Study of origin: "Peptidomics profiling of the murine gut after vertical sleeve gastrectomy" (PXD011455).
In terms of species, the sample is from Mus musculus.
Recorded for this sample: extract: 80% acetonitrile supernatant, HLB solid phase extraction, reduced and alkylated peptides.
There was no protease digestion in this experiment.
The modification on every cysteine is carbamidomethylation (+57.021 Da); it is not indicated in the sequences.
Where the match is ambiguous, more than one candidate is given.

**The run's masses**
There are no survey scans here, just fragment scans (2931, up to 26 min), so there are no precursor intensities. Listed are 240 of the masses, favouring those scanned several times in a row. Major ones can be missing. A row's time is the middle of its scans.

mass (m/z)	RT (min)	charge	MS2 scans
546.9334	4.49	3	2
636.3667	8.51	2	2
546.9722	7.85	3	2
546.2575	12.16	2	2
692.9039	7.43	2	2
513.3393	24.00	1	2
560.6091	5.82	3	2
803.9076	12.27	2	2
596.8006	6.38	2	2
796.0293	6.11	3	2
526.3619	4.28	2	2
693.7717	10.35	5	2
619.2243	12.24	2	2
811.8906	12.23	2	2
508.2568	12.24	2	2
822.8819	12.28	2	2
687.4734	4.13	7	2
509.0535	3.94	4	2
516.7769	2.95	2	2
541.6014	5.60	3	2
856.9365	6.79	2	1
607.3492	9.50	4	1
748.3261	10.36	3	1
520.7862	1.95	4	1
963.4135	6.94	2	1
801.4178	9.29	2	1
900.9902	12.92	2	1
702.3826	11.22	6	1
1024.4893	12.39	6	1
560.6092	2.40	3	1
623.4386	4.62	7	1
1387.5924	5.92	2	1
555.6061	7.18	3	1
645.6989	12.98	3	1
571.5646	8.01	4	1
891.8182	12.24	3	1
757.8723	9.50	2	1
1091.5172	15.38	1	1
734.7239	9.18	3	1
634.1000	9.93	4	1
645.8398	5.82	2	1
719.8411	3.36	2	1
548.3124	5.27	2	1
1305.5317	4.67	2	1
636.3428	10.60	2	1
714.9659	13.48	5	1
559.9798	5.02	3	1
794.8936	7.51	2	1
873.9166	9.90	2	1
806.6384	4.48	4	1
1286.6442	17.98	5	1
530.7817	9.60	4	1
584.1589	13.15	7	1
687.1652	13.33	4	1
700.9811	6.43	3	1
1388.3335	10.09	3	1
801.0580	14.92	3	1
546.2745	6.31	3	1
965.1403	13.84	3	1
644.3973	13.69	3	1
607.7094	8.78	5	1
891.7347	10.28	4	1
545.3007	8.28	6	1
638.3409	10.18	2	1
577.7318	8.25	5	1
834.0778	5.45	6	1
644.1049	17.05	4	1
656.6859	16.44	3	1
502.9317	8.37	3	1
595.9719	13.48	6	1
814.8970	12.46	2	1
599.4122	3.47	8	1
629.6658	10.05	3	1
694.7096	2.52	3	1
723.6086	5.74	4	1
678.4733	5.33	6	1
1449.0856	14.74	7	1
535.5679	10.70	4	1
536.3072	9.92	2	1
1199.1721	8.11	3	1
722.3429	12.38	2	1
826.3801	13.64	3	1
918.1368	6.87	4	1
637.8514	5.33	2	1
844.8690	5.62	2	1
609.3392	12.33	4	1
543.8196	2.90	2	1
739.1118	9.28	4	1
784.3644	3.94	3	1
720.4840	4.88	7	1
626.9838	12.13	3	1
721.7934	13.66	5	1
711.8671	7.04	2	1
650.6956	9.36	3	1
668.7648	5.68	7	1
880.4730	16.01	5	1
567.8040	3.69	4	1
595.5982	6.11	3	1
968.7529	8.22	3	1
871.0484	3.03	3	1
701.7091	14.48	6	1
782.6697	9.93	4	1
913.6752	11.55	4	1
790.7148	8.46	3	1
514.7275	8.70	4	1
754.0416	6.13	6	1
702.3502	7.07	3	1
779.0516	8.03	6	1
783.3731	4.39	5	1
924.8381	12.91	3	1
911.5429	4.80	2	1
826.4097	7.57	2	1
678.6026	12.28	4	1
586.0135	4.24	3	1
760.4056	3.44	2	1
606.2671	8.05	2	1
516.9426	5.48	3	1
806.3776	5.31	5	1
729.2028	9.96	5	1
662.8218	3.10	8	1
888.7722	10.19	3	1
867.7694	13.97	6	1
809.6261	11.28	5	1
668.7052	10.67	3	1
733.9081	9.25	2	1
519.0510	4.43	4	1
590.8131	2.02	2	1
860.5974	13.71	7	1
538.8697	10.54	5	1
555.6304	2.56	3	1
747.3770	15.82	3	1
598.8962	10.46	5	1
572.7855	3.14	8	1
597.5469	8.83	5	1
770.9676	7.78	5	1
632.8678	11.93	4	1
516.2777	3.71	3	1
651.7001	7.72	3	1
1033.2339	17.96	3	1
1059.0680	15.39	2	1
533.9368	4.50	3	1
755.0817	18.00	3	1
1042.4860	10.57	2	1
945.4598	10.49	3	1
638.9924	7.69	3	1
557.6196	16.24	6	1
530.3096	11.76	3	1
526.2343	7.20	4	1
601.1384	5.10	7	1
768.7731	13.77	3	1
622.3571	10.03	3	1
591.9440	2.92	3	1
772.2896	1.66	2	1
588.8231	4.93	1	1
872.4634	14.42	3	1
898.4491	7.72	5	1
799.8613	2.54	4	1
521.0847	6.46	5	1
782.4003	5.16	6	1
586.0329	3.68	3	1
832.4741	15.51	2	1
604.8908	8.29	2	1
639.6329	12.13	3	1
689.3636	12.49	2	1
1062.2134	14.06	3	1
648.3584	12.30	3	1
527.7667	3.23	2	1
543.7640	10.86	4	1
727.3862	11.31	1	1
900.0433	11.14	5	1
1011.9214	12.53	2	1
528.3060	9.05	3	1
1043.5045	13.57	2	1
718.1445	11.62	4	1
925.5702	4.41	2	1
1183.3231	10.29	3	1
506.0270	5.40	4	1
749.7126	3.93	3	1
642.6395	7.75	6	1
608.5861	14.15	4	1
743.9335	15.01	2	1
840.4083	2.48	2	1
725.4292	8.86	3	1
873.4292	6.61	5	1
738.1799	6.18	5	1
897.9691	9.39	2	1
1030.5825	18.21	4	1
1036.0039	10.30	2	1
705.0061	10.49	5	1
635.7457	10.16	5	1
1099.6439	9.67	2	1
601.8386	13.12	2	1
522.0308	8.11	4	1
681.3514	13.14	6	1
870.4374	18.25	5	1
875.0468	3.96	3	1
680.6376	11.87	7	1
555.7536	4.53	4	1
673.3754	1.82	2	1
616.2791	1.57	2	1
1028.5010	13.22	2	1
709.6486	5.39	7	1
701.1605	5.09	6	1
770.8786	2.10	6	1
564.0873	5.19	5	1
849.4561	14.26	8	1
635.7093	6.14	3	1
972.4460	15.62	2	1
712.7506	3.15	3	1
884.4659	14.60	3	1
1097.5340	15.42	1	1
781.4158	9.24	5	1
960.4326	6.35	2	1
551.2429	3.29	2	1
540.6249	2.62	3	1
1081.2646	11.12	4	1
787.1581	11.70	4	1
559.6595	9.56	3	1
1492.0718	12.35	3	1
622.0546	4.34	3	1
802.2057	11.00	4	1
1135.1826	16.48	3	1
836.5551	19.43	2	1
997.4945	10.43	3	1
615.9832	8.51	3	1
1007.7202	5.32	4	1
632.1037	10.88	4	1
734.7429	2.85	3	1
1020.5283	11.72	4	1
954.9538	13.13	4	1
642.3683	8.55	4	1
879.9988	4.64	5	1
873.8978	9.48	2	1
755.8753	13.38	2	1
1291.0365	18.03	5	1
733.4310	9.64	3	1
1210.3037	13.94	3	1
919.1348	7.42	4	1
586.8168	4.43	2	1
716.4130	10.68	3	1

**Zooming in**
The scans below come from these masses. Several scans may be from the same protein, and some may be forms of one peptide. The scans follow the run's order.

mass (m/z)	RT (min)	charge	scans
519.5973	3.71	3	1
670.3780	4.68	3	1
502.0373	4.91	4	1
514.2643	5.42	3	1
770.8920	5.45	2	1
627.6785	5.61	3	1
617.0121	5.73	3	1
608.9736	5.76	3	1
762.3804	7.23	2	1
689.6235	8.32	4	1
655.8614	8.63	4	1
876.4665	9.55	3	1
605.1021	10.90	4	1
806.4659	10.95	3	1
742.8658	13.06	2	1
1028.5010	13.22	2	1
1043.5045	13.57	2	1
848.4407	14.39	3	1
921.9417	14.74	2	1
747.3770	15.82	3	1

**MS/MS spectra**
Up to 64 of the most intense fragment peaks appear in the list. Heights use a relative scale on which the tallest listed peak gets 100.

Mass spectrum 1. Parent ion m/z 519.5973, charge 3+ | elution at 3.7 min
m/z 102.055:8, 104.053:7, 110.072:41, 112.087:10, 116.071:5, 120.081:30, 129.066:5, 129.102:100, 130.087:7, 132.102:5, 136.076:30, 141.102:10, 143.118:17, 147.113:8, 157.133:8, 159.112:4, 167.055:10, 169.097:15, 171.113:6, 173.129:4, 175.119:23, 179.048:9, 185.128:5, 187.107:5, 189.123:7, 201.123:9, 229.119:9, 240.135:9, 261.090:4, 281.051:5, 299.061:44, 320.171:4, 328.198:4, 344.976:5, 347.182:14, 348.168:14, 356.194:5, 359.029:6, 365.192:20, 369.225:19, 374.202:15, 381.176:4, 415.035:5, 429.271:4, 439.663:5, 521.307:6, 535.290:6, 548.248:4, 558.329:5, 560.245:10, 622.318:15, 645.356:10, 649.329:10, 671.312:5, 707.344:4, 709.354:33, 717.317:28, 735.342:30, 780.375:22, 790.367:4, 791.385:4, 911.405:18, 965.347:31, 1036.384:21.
Proposed sequence: QVHPDTGISSKAM(ox)GI
Reliability: 0.99
Source protein: Histone H2B type 1-C/E/G (H2bc4, Q6ZWY9) (or a close relative)
Fragment annotation: 110.072 imm. H | 709.354 y7 | 735.342 b7 | 365.192 b3 | 622.318 y6 | 374.202 internal-SSKA | 348.168 b3-NH3 | 347.182 b3-H2O | 560.245 b5-NH3 | 645.356 y7-CH4SO | 189.123 y2 | 104.053 imm. M | 171.113 y2-H2O | 535.290 y5 | 132.102 y1 | 707.344 a7

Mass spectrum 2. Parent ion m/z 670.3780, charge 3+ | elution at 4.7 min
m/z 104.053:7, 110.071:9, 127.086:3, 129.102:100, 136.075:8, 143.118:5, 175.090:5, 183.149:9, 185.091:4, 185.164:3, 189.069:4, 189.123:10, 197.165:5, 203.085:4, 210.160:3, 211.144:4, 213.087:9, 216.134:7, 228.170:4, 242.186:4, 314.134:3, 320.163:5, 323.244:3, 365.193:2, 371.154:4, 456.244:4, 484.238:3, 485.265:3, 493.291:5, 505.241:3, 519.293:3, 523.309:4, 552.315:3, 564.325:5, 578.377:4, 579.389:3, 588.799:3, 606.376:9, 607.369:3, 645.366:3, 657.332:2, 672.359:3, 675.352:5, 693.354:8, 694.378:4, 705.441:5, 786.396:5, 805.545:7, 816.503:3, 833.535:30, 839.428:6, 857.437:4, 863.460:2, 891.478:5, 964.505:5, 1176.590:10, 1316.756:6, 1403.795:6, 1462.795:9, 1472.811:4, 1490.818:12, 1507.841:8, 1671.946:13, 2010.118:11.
Proposed sequence: KVLKQVHPDTGISSKAMGI
Reliability: 0.99
Source protein: Histone H2B type 1-C/E/G (H2bc4, Q6ZWY9) (or a close relative)
Fragment annotation: 833.535 b7 | 1671.946 b16-H2O | 1490.818 b14 | 1176.590 y12 | 189.123 y2 | 110.071 imm. H | 693.354 y7 | 104.053 imm. M | 1316.756 b12 | 1403.795 b13 | 891.478 y17++ | 320.163 y3 | 675.352 y7-H2O | 964.505 y10 | 228.170 b2 | 1472.811 b14-H2O | 523.309 b9++ | 211.144 b2-NH3 | 371.154 internal-PDTG | 816.503 b7-NH3 | 210.160 b2-H2O | 323.244 b3-H2O | 314.134 internal-PDT | 519.293 y5 | 588.799 y12++ | 579.389 b5-H2O | 484.238 internal-PDTGI | 863.460 y9 | 365.193 internal-QVH | 657.332 y13++

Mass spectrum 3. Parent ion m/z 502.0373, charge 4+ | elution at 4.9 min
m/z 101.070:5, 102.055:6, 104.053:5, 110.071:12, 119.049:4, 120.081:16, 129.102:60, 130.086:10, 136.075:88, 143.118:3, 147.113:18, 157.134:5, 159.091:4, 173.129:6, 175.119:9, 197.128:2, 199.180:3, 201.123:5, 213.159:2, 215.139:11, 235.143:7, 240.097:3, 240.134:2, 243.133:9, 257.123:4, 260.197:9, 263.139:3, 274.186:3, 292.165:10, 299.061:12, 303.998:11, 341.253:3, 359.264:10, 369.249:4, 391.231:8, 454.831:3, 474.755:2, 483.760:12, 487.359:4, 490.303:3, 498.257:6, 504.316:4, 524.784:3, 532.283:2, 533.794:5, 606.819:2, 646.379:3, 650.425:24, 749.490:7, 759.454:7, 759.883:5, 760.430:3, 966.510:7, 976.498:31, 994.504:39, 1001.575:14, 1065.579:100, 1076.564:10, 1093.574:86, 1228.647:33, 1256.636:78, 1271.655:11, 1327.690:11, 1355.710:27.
Proposed sequence: RSRKESYSVYVYKVLK
Reliability: 0.99
Source protein: Histone H2B type 1-C/E/G (H2bc4, Q6ZWY9) (or a close relative)
Fragment annotation: 1065.579 a9 | 136.075 imm. Y | 1093.574 b9 | 1256.636 b10 | 129.102 y1-H2O | 994.504 b8 | 1228.647 a10 | 976.498 b8-H2O | 1355.710 b11 | 650.425 y5 | 147.113 y1 | 130.086 y1-NH3 | 292.165 internal-YK | 359.264 y3 | 260.197 y2 | 391.231 internal-VYK | 749.490 y6 | 235.143 internal-VY-CO | 966.510 a8 | 102.055 imm. E | 759.883 b12++ | 504.316 internal-YKVL | 487.359 y4 | 490.303 internal-VYKV | 341.253 y3-H2O | 263.139 internal-VY | 213.159 internal-VL

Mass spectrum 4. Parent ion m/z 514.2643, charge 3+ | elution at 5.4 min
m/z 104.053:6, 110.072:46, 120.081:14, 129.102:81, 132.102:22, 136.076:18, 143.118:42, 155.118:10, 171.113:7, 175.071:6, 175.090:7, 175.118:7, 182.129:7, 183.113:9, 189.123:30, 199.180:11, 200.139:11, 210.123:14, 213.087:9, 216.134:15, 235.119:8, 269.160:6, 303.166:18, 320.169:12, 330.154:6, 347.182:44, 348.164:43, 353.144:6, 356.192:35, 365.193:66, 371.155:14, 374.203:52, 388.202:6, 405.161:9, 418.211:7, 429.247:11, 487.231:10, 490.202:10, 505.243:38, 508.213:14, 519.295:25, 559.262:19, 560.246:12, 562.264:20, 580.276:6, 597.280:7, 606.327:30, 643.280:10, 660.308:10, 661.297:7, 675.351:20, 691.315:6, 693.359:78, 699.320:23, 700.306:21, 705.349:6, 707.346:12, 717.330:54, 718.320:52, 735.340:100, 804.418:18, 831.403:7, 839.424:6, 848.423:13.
Compared with scan 1, this peptide measures about 16.00 Da lighter. Shared peaks include scan 1's b3, b7, y1 and y2. Shifted by that mass: scan 1's y5 to 519.295, y6 to 606.327, y7 to 693.359.
Proposed sequence: QVHPDTGISSKAMGI
Reliability: 0.99
Source protein: Histone H2B type 1-C/E/G (H2bc4, Q6ZWY9) (or a close relative)
Fragment annotation: 735.340 b7 | 693.359 y7 | 365.193 b3 | 717.330 b7-H2O | 374.203 internal-SSKA | 718.320 b7-NH3 | 110.072 imm. H | 347.182 y7++ | 348.164 b3-NH3 | 606.327 y6 | 189.123 y2 | 519.295 y5 | 132.102 y1 | 675.351 y7-H2O | 559.262 b5-H2O | 303.166 internal-SSK | 216.134 internal-SK | 371.155 internal-PDTG | 210.123 b2-H2O | 848.423 b8 | 707.346 a7 | 560.246 b5-NH3 | 200.139 a2 | 660.308 b6-H2O | 213.087 internal-PD | 235.119 internal-HP | 831.403 b8-NH3 | 171.113 y2-H2O | 418.211 internal-SKAM | 661.297 b6-NH3 | 388.202 internal-KAMG | 104.053 imm. M | 705.349 b14++ | 175.071 internal-SS

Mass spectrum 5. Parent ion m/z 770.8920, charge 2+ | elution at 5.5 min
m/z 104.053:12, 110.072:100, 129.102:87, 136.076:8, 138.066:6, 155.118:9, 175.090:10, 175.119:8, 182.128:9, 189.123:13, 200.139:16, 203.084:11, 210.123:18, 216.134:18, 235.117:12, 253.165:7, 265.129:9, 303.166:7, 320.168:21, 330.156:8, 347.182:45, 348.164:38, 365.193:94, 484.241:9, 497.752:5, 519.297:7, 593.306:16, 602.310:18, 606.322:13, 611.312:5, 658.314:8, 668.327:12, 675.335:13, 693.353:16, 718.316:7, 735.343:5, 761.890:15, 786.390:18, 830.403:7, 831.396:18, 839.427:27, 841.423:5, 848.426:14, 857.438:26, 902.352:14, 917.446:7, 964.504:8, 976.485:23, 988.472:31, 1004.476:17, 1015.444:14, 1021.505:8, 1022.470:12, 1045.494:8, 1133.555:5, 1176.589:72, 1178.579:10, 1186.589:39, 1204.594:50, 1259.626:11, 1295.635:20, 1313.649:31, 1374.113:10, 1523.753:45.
Same neutral mass as scan 4, at another charge and at about the same time. The peaks in common include that scan's b3, b7, b8, y2, y5, y6, y7 and y7++.
Proposed sequence: QVHPDTGISSKAMGI
Reliability: 0.99
Source protein: Histone H2B type 1-C/E/G (H2bc4, Q6ZWY9) (or a close relative)
Fragment annotation: 110.072 imm. H | 365.193 b3 | 1176.589 y12 | 1204.594 b12-NH3 | 347.182 y7++ | 348.164 b3-NH3 | 1313.649 y13 | 320.168 y3 | 1295.635 y13-H2O | 602.310 b12-H2O++ | 216.134 internal-SK | 210.123 b2-H2O | 831.396 b8-NH3 | 1004.476 b10-H2O | 693.353 y7 | 200.139 a2 | 761.890 parent-H2O++ | 848.426 b8 | 606.322 y6 | 189.123 y2 | 104.053 imm. M | 668.327 b13-NH3++ | 1022.470 b10 | 235.117 internal-HP | 203.084 internal-AM | 175.090 internal-AM-CO | 484.241 internal-PDTGI | 964.504 y10 | 519.297 y5 | 830.403 b8-H2O | 303.166 internal-SSK | 917.446 b9-H2O | 718.316 b7-NH3 | 1133.555 b11-NH3 | 735.343 b7 | 611.312 b12++

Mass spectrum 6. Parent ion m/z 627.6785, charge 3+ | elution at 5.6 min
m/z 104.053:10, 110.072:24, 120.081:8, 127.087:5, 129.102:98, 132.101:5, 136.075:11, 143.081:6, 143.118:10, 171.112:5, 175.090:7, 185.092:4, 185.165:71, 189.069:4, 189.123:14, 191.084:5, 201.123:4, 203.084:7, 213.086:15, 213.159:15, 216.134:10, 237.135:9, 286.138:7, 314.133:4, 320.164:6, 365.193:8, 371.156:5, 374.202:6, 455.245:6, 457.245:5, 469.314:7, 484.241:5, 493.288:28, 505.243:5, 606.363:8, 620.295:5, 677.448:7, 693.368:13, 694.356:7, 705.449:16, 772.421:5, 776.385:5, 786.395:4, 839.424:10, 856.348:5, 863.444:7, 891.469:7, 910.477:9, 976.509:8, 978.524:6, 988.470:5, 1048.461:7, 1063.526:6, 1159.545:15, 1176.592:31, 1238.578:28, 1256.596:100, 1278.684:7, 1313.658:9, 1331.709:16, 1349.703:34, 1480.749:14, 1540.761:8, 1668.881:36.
Against scan 2, the neutral mass is about 128.10 Da lighter. The peaks in common include that scan's y2, y3, y7, y12 and y17++. Moved by the same mass: scan 2's b7 to 705.449 (b6 here).
Proposed sequence: VLKQVHPDTGISSKAMGI
Reliability: 0.99
Source protein: Histone H2B type 1-C/E/G (H2bc4, Q6ZWY9) (or a close relative)
Fragment annotation: 185.165 a2 | 1668.881 y16 | 1176.592 y12 | 493.288 internal-KQVH | 110.072 imm. H | 705.449 b6 | 1159.545 y12-NH3 | 213.159 b2 | 189.123 y2 | 693.368 y7 | 104.053 imm. M | 1313.658 y13 | 1540.761 y15 | 365.193 internal-QVH | 891.469 y17++ | 469.314 b4 | 677.448 a6 | 374.202 internal-SSKA | 320.164 y3 | 484.241 internal-PDTGI | 772.421 b15-H2O++ | 132.101 y1 | 371.156 internal-PDTG | 171.112 y2-H2O | 314.133 internal-PDT

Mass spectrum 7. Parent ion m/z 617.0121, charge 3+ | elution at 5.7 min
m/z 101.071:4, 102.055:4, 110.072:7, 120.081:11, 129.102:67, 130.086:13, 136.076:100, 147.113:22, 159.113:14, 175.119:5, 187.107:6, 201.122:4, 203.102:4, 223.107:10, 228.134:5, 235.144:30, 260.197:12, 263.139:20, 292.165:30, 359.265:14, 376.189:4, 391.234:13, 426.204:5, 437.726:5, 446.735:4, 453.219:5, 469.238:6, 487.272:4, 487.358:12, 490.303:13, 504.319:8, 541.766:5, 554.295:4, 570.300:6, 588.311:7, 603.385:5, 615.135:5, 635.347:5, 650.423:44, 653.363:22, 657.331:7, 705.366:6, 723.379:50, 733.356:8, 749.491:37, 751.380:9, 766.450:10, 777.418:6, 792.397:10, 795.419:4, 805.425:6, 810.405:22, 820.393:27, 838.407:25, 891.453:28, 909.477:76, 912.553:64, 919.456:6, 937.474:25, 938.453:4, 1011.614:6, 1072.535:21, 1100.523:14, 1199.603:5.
Relative to scan 3, the neutral mass is about 156.11 Da lighter. Shared peaks include that scan's y1, y2, y3, y4, y5 and y6. Shifted by that mass: scan 3's b8 to 838.407 (b7 here), b9 to 937.474 (b8 here), b11 to 1199.603 (b10 here).
Proposed sequence: SRKESYSVYVYKVLK
Reliability: 0.99
Source protein: Histone H2B type 1-C/E/G (H2bc4, Q6ZWY9) (or a close relative)
Fragment annotation: 136.076 imm. Y | 909.477 a8 | 129.102 y1-H2O | 912.553 y7 | 723.379 a6 | 650.423 y5 | 749.491 y6 | 292.165 internal-YK | 235.144 internal-VY-CO | 820.393 b7-H2O | 838.407 b7 | 937.474 b8 | 810.405 a7 | 147.113 y1 | 263.139 internal-VY | 159.113 internal-SV-CO | 359.265 y3 | 130.086 y1-NH3 | 490.303 internal-VYKV | 391.234 internal-VYK | 260.197 y2 | 487.358 y4 | 751.380 b6 | 504.319 internal-YKVL | 733.356 b6-H2O | 588.311 b5 | 919.456 b8-H2O | 469.238 b8++ | 570.300 b5-H2O | 1011.614 y8 | 187.107 internal-SV | 1199.603 b10 | 426.204 internal-YVY | 541.766 b9-H2O++ | 102.055 imm. E | 376.189 b6++ | 554.295 internal-YVYK | 795.419 b13++

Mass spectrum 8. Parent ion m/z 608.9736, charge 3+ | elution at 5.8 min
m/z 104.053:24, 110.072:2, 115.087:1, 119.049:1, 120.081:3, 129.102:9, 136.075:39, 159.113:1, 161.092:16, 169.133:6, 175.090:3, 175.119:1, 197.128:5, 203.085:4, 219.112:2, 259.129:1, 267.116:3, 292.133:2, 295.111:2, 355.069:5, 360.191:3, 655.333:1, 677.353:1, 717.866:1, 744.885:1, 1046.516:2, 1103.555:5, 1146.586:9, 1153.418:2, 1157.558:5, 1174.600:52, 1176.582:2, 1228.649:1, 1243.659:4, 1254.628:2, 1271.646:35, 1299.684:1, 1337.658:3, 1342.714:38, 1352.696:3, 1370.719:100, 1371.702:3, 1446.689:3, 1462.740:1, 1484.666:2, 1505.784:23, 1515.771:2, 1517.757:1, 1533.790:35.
Proposed sequence: KGNYAERVGAGAPVYMAA
Reliability: 0.90
Source protein: Histone H2A type 2-A (Hist2h2aa1, Q6GSS7) (or a close relative)
Fragment annotation: 1370.719 b14 | 1174.600 b12 | 136.075 imm. Y | 1271.646 b13 | 1533.790 b15 | 104.053 imm. M | 1505.784 a15 | 161.092 y2 | 169.133 internal-PV-CO | 197.128 internal-PV | 1103.555 b11 | 1157.558 b12-NH3 | 1243.659 a13 | 203.085 internal-MA | 175.090 internal-MA-CO | 1352.696 b14-H2O | 267.116 internal-YM-CO | 360.191 internal-PVY | 1254.628 b13-NH3 | 1515.771 b15-H2O | 292.133 y3 | 295.111 internal-YM | 259.129 b5-NH3++ | 677.353 b14-NH3++

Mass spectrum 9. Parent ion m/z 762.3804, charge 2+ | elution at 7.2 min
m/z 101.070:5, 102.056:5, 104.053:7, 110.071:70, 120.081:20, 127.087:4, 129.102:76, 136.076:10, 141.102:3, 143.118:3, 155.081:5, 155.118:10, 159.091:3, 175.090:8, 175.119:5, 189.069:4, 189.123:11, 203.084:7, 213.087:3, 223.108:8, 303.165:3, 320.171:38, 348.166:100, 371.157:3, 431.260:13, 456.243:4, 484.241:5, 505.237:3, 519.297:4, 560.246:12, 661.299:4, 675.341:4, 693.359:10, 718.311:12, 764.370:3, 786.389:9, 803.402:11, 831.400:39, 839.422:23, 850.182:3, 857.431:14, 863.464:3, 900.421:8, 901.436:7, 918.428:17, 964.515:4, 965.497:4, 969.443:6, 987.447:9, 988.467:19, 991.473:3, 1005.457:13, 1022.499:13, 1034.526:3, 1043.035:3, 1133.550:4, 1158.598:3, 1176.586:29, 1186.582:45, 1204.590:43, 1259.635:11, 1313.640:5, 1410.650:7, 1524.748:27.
Compared with scan 5, the neutral mass is about 17.02 Da lighter. Recurring here: scan 5's y2, y5, y7, y10, y12 and y13. Moved by the same mass: scan 5's b3 to 348.166, b7 to 718.311, b8 to 831.400, b10 to 1005.457.
Proposed sequence: (pyro)-QVHPDTGISSKAMGI
Reliability: 0.99
Source protein: Histone H2B type 1-C/E/G (H2bc4, Q6ZWY9) (or a close relative)
Fragment annotation: 348.166 b3 | 110.071 imm. H | 1186.582 b12-H2O | 1204.590 b12 | 831.400 b8 | 320.171 a3 | 1176.586 y12 | 918.428 b9 | 1005.457 b10 | 718.311 b7 | 560.246 b5 | 189.123 y2 | 803.402 a8 | 693.359 y7 | 987.447 b10-H2O | 900.421 b9-H2O | 175.090 internal-AM-CO | 104.053 imm. M | 203.084 internal-AM | 484.241 internal-PDTGI | 101.070 imm. Q | 1313.640 y13 | 189.069 internal-MG | 661.299 b6 | 1133.550 b11 | 675.341 y7-H2O | 964.515 y10 | 519.297 y5 | 303.165 internal-SSK | 213.087 internal-PD | 863.464 y9 | 1158.598 y12-H2O | 371.157 internal-PDTG

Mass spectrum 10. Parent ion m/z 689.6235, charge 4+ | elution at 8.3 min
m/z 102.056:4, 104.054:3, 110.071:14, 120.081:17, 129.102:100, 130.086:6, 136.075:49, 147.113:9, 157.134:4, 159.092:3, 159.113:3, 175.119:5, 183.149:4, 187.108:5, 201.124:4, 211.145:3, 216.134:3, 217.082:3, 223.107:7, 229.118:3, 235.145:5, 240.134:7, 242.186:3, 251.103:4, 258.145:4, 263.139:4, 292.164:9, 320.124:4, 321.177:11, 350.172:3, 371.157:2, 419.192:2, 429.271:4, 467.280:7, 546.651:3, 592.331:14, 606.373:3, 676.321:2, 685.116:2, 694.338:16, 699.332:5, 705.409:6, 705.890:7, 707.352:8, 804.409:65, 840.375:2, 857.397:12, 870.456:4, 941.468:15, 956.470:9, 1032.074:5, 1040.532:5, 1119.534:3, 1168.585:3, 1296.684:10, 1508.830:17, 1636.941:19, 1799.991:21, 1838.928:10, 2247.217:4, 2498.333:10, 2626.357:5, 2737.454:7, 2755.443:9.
Proposed sequence: KESYSVYVYKVLKQVHPDTGISSK
Reliability: 0.99
Source protein: Histone H2B type 1-C/E/G (H2bc4, Q6ZWY9) (or a close relative)
Fragment annotation: 129.102 y1-H2O | 804.409 y8 | 136.075 imm. Y | 1799.991 y16 | 1636.941 y15 | 1508.830 y14 | 694.338 b6 | 941.468 y9 | 592.331 y6 | 110.071 imm. H | 857.397 b7 | 321.177 y3 | 1296.684 y12 | 2498.333 y22 | 147.113 y1 | 2755.443 parent | 292.164 internal-YK | 956.470 b8 | 707.352 y7 | 223.107 internal-SY-CO | 240.134 b2-H2O | 130.086 y1-NH3 | 1040.532 y10 | 187.108 internal-SV | 235.145 internal-VY-CO | 251.103 internal-SY | 258.145 b2 | 102.056 imm. E | 201.124 internal-IS | 263.139 internal-VY | 870.456 b23+++ | 242.186 internal-LK | 350.172 internal-YSV | 1119.534 b9 | 217.082 internal-ES | 216.134 y2-H2O | 1168.585 y11 | 159.113 internal-SV-CO | 676.321 b6-H2O | 685.116 parent-H2O++++ | 371.157 internal-PDTG | 840.375 b7-NH3

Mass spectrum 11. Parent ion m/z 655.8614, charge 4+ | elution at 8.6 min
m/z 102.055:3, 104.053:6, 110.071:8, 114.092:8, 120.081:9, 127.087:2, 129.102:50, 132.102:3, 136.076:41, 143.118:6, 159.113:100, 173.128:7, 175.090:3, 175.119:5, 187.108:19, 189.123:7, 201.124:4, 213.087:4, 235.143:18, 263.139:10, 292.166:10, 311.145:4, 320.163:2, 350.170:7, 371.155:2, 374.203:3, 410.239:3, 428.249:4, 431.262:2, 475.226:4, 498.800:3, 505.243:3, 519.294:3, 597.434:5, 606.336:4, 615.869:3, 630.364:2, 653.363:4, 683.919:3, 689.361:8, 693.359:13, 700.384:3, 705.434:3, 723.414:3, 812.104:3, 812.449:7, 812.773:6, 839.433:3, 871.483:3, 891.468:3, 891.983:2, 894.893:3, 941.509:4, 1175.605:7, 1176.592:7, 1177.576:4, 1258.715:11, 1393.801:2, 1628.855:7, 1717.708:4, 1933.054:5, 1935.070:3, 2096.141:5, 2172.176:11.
Compared with scan 2, the neutral mass is about 611.30 Da heavier. Recurring here: scan 2's y2, y3, y5, y7 and y12.
Proposed sequence: SVYVYKVLKQVHPDTGISSKAMGI
Reliability: 0.90
Source protein: Histone H2B type 1-C/E/G (H2bc4, Q6ZWY9) (or a close relative)
Fragment annotation: 159.113 a2 | 136.076 imm. Y | 187.108 b2 | 235.143 internal-VY-CO | 693.359 y7 | 2172.176 y20 | 263.139 internal-VY | 292.166 internal-YK | 110.071 imm. H | 114.092 y1-H2O | 350.170 b3 | 1176.592 y12 | 189.123 y2 | 173.128 internal-IS-CO | 104.053 imm. M | 201.124 internal-IS | 213.087 internal-PD | 519.294 y5 | 374.203 internal-SSKA | 812.104 y22+++ | 132.102 y1 | 320.163 y3 | 371.155 internal-PDTG

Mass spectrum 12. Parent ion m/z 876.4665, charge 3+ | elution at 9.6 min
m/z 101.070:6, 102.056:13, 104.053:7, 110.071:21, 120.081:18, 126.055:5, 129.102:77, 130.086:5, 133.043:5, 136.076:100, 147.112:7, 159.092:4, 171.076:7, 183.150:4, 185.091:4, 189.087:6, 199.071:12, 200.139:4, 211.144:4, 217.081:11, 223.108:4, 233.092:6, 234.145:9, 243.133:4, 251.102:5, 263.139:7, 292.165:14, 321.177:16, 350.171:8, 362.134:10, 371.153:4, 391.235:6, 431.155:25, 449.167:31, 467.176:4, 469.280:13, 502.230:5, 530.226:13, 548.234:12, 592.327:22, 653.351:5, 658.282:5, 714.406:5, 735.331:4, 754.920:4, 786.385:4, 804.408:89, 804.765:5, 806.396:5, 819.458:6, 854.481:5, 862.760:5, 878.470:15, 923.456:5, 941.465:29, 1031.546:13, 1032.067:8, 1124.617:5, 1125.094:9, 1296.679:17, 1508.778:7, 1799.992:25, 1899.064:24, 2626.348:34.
Against scan 10, this peptide measures about 128.09 Da lighter. Recurring here: scan 10's y1, y3, y6, y8, y9, y12 and y16.
Proposed sequence: ESYSVYVYKVLKQVHPDTGISSK
Reliability: 0.99
Source protein: Histone H2B type 1-C/E/G (H2bc4, Q6ZWY9) (or a close relative)
Fragment annotation: 136.076 imm. Y | 804.408 y8 | 129.102 y1-H2O | 449.167 b4-H2O | 941.465 y9 | 1799.992 y16 | 1899.064 y17 | 592.327 y6 | 110.071 imm. H | 1296.679 y12 | 321.177 y3 | 292.165 internal-YK | 102.056 a1 | 548.234 b5-H2O | 199.071 b2-H2O | 217.081 b2 | 362.134 b3-H2O | 234.145 y2 | 350.171 internal-YSV | 263.139 internal-VY | 147.112 y1 | 189.087 a2 | 233.092 internal-SY-H2O | 391.235 internal-VYK | 101.070 imm. Q | 130.086 y1-NH3 | 923.456 y9-H2O | 251.102 internal-SY | 1124.617 y20++ | 223.108 internal-SY-CO | 467.176 b4 | 371.153 internal-PDTG | 754.920 y14++

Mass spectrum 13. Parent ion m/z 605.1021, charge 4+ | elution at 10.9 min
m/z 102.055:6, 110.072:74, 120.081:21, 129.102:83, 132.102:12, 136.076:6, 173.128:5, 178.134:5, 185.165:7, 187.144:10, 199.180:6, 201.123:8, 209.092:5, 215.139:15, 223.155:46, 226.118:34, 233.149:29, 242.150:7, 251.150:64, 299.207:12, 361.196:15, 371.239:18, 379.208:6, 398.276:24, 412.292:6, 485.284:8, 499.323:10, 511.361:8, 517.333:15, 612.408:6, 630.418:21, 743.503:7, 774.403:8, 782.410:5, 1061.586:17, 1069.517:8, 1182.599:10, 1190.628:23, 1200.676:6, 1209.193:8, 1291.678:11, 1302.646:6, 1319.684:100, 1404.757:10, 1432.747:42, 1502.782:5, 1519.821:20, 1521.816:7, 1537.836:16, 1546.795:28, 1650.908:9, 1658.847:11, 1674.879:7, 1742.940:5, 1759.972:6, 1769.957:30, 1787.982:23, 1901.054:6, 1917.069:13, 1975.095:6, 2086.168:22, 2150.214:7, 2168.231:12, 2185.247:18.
Proposed sequence: HLQLAIRNDEELNKLLGKVTI
Reliability: 0.99
Source protein: Histone H2A type 2-A (Hist2h2aa1, Q6GSS7) (or a close relative)
Fragment annotation: 1319.684 b11 | 110.072 imm. H | 251.150 b2 | 223.155 a2 | 1432.747 b12 | 1769.957 b15-H2O | 233.149 y2 | 1546.795 b13 | 398.276 internal-LGKV | 1190.628 b10 | 1787.982 b15 | 2086.168 b18 | 630.418 y6 | 2185.247 b19 | 1061.586 b9 | 361.196 b3-H2O | 215.139 y2-H2O | 517.333 y5 | 132.102 y1 | 2168.231 b19-NH3 | 299.207 internal-LGK | 1291.678 a11 | 1404.757 a12 | 499.323 y5-H2O | 1209.193 parent++ | 201.123 internal-VT | 2150.214 y19-NH3 | 1674.879 b14 | 743.503 y7 | 242.150 internal-LQ | 412.292 internal-KLLG | 102.055 imm. E | 1759.972 a15 | 1302.646 b11-NH3 | 612.408 y6-H2O | 379.208 b3 | 1901.054 b16 | 173.128 internal-VT-CO

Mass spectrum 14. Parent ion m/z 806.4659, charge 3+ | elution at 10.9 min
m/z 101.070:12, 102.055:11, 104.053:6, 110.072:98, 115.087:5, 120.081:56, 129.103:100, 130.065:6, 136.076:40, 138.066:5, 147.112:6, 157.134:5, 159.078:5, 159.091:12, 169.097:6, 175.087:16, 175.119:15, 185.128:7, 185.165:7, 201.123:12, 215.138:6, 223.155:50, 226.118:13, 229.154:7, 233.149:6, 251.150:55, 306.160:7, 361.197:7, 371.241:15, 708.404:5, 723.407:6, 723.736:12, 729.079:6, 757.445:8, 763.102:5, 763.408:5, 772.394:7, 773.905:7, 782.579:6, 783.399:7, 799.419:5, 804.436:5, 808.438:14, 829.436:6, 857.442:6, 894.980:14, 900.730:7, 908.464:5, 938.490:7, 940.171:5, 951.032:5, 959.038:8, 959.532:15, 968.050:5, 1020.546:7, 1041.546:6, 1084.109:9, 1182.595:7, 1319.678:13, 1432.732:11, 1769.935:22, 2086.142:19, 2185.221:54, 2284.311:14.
Same neutral mass as scan 13, at another charge and at about the same time. Recurring here: that scan's b2, b11, b12, b18, b19 and y2.
Proposed sequence: HLQLAIRNDEELNKLLGKVTI
Reliability: 0.90
Source protein: Histone H2A type 2-A (Hist2h2aa1, Q6GSS7) (or a close relative)
Fragment annotation: 110.072 imm. H | 251.150 b2 | 2185.221 b19 | 223.155 a2 | 1769.935 b15-H2O | 2086.142 b18 | 1319.678 b11 | 101.070 imm. Q | 1432.732 b12 | 102.055 imm. E | 1084.109 y19++ | 361.197 b3-H2O | 773.905 b13++ | 829.436 b14-NH3++ | 233.149 y2 | 215.138 y2-H2O | 951.032 b16++

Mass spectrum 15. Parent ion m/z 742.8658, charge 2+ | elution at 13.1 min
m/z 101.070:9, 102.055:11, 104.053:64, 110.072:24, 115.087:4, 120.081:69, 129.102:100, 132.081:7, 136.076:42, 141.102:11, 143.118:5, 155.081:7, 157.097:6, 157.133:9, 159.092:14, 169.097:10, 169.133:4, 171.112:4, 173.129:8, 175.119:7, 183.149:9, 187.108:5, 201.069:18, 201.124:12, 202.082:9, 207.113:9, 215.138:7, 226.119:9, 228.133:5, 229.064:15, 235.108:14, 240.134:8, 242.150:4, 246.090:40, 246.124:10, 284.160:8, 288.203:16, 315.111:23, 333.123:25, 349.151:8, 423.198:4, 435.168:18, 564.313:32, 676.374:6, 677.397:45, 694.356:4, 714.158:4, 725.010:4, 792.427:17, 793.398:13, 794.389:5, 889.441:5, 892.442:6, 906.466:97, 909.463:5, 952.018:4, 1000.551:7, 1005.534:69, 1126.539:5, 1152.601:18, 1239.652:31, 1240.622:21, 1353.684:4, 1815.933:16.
Proposed sequence: MNSFVNDIFERI
Reliability: 0.99
Source protein: Histone H2B type 1-C/E/G (H2bc4, Q6ZWY9) (or a close relative)
Fragment annotation: 906.466 y7 | 120.081 imm. F | 1005.534 y8 | 104.053 imm. M | 677.397 y5 | 246.090 b2 | 564.313 y4 | 333.123 b3 | 315.111 b3-H2O | 1152.601 y9 | 792.427 y6 | 288.203 y2 | 229.064 b2-NH3 | 235.108 internal-SF | 102.055 imm. E | 207.113 internal-SF-CO | 202.082 internal-NS | 349.151 internal-NSF | 889.441 y7-NH3 | 1353.684 y11

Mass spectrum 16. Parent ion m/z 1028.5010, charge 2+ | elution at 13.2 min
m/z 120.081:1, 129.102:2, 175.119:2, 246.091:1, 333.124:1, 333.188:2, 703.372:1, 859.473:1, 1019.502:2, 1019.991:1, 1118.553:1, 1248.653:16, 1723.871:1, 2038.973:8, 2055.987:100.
Against scan 15, the neutral mass is about 571.27 Da heavier. Shared peaks include that scan's b2 and b3. Shifted by that mass: that scan's y2 to 859.473 (y8 here), y9 to 1723.871 (y15 here).
Proposed sequence: MNSFVNDIFERIAGEASR
Reliability: 0.90
Source protein: Histone H2B type 1-C/E/G (H2bc4, Q6ZWY9) (or a close relative)
Fragment annotation: 2055.987 parent | 333.188 y3 | 175.119 y1 | 1019.502 parent-H2O++ | 1118.553 y10-NH3 | 120.081 imm. F | 1019.991 parent-NH3++ | 703.372 y7 | 246.091 b2 | 333.124 b3 | 1723.871 y15 | 859.473 y8

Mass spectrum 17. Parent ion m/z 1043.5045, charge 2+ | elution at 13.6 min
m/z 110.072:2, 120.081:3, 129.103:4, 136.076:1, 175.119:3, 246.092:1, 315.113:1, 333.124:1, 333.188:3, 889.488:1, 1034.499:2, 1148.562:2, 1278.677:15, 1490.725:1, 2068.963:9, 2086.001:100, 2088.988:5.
Compared with scan 15, the neutral mass is about 601.28 Da heavier. The peaks in common include scan 15's b2 and b3. Shifted by that mass: that scan's y2 to 889.488 (y8 here), y5 to 1278.677 (y11 here).
Proposed sequence: MNSFVNDIFERIASEASR
Reliability: 0.90
Source protein: Histone H2B type 1-F/J/L (H2bc7, P10853) (or a close relative)
Fragment annotation: 2086.001 parent | 1278.677 y11 | 175.119 y1 | 333.188 y3 | 120.081 imm. F | 1034.499 parent-H2O++ | 1148.562 y10-NH3 | 1490.725 y13-NH3 | 333.124 b3 | 889.488 y8 | 315.113 b3-H2O | 246.092 b2

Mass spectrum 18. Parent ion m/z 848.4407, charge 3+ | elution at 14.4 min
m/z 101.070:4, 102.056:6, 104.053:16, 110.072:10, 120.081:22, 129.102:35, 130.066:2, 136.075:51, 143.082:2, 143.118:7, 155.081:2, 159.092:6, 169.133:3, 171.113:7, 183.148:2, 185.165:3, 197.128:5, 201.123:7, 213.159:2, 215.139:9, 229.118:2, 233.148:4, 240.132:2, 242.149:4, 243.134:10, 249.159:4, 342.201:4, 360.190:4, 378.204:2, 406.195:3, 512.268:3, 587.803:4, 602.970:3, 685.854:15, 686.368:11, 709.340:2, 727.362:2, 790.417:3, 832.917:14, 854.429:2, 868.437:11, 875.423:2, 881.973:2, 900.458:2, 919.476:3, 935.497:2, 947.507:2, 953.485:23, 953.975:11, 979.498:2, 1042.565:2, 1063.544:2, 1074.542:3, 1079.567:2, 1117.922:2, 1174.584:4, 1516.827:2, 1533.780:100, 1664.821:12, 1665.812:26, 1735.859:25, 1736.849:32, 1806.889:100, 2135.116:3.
Proposed sequence: KGNYAERVGAGAPVYMAAVLEYLT
Reliability: 0.90
Source protein: Histone H2A type 2-A (Hist2h2aa1, Q6GSS7) (or a close relative)
Fragment annotation: 1806.889 b18 | 1533.780 b15 | 136.075 imm. Y | 1736.849 b17 iso1 | 1735.859 b17 | 953.485 b19++ | 104.053 imm. M | 685.854 b14++ | 832.917 b16++ | 1664.821 b16 | 868.437 b17++ | 243.134 internal-LE | 215.139 y2-H2O | 143.118 internal-AV-CO | 171.113 internal-AV | 102.056 y1-H2O | 197.128 internal-PV | 587.803 b12++ | 1174.584 b12 | 233.148 y2 | 360.190 internal-PVY | 342.201 internal-VLE | 242.149 internal-AAV | 406.195 internal-LEY | 1074.542 b21++ | 169.133 internal-PV-CO | 185.165 internal-VL-CO | 378.204 y3-H2O | 213.159 internal-VL | 143.082 internal-AA | 900.458 b8-H2O

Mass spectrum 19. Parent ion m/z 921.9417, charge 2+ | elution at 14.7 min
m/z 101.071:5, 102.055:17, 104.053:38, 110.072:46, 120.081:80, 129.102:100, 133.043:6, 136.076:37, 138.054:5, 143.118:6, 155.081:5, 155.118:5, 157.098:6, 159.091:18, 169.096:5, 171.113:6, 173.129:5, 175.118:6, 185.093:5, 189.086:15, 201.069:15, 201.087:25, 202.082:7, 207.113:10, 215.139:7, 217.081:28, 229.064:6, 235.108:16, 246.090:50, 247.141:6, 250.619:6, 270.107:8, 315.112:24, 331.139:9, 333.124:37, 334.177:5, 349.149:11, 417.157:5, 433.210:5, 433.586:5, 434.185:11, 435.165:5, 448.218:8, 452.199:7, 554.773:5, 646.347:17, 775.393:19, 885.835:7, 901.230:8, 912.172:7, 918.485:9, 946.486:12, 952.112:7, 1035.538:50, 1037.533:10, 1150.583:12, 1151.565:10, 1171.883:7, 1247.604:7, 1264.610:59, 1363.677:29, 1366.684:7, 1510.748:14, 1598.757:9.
Compared with scan 17, the neutral mass is about 243.13 Da lighter. Recurring here: that scan's b2 and b3. Shifted by that mass: that scan's y8 to 646.347 (y6 here), y11 to 1035.538 (y9 here).
Proposed sequence: MNSFVNDIFERIASEA
Reliability: 0.99
Source protein: Histone H2B type 1-F/J/L (H2bc7, P10853) (or a close relative)
Fragment annotation: 120.081 imm. F | 1264.610 y11 | 1035.538 y9 | 246.090 b2 | 104.053 imm. M | 333.124 b3 | 1363.677 y12 | 217.081 internal-SE | 201.087 y2-H2O | 315.112 b3-H2O | 775.393 y7 | 102.055 imm. E | 646.347 y6 | 235.108 internal-SF | 189.086 internal-SE-CO | 1510.748 y13 | 1150.583 y10 | 349.149 internal-NSF | 207.113 internal-SF-CO | 331.139 internal-NSF-H2O | 448.218 internal-NSFV | 202.082 internal-NS | 247.141 internal-FV | 229.064 b2-NH3 | 334.177 internal-SFV

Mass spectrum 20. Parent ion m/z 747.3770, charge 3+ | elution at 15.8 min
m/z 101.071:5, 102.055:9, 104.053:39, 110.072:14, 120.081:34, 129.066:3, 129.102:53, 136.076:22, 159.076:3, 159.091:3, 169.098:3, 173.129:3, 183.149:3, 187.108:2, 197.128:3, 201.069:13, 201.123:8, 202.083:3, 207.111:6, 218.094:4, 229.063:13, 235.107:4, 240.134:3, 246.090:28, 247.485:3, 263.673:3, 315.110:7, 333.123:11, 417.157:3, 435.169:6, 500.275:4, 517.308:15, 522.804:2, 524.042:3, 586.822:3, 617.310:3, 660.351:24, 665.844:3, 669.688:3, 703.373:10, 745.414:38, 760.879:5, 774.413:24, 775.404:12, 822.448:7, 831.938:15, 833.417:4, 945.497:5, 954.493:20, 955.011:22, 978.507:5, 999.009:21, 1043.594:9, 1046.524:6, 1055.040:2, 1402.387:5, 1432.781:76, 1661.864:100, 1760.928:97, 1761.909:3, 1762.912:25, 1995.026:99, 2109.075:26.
Compared with scan 16, this peptide measures about 184.12 Da heavier. Shared peaks include that scan's b2 and b3. Moved by the same mass: that scan's y3 to 517.308 (y5 here), y8 to 1043.594 (y10 here).
Proposed sequence: MNSFVNDIFERIAGEASRLA
Reliability: 0.99
Source protein: Histone H2B type 1-C/E/G (H2bc4, Q6ZWY9) (or a close relative)
Fragment annotation: 1661.864 y15 | 1995.026 y18 | 1760.928 y16 | 1432.781 y13 | 104.053 imm. M | 120.081 imm. F | 246.090 b2 | 2109.075 y19 | 660.351 y12++ | 774.413 y8 | 954.493 y17++ | 517.308 y5 | 229.063 b2-NH3 | 333.123 b3 | 703.373 y7 | 102.055 imm. E | 1043.594 y10 | 315.110 b3-H2O | 1046.524 y19-NH3++ | 207.111 internal-SF-CO | 101.071 internal-AG-CO | 945.497 y17-H2O++ | 235.107 internal-SF | 218.094 a2 | 500.275 y5-NH3 | 159.076 internal-AS | 586.822 y11++ | 202.083 internal-NS | 129.066 internal-AG | 1055.040 y19++

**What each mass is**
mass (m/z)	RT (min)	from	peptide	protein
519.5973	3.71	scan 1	QVHPDTGISSKAM(ox)GI	H2bc4 (or a close relative)
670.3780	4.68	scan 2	KVLKQVHPDTGISSKAMGI	H2bc4 (or a close relative)
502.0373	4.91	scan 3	RSRKESYSVYVYKVLK	H2bc4 (or a close relative)
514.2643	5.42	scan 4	QVHPDTGISSKAMGI	H2bc4 (or a close relative)
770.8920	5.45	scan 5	QVHPDTGISSKAMGI	H2bc4 (or a close relative)
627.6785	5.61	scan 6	VLKQVHPDTGISSKAMGI	H2bc4 (or a close relative)
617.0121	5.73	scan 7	SRKESYSVYVYKVLK	H2bc4 (or a close relative)
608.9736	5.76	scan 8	KGNYAERVGAGAPVYMAA	Hist2h2aa1 (or a close relative)
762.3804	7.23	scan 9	(pyro)-QVHPDTGISSKAMGI	H2bc4 (or a close relative)
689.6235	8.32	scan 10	KESYSVYVYKVLKQVHPDTGISSK	H2bc4 (or a close relative)
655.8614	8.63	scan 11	SVYVYKVLKQVHPDTGISSKAMGI	H2bc4 (or a close relative)
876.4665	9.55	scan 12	ESYSVYVYKVLKQVHPDTGISSK	H2bc4 (or a close relative)
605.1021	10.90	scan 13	HLQLAIRNDEELNKLLGKVTI	Hist2h2aa1 (or a close relative)
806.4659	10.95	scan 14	HLQLAIRNDEELNKLLGKVTI	Hist2h2aa1 (or a close relative)
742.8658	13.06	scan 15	MNSFVNDIFERI	H2bc4 (or a close relative)
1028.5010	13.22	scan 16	MNSFVNDIFERIAGEASR	H2bc4 (or a close relative)
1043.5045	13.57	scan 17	MNSFVNDIFERIASEASR	H2bc7 (or a close relative)
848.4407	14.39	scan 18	KGNYAERVGAGAPVYMAAVLEYLT	Hist2h2aa1 (or a close relative)
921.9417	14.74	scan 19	MNSFVNDIFERIASEA	H2bc7 (or a close relative)
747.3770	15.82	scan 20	MNSFVNDIFERIAGEASRLA	H2bc4 (or a close relative)

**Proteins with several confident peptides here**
- Scans 1, 2, 3, 4, 5, 6, 7, 9, 10, 11, 12, 15, 16 and 20: 11 peptides of Histone H2B type 1-C/E/G (H2bc4, Q6ZWY9). These scans cover residues 32-82 of its 126 residues. Each could also come from a close relative.
- Scans 8, 13, 14 and 18: 3 peptides of Histone H2A type 2-A (Hist2h2aa1, Q6GSS7). These scans cover residues 37-60 and 83-103 of its 130 residues. Each could also come from a close relative.
- Scans 17 and 19: 2 peptides of Histone H2B type 1-F/J/L (H2bc7, P10853). These scans cover residues 63-80 of its 126 residues. Each could also come from a close relative.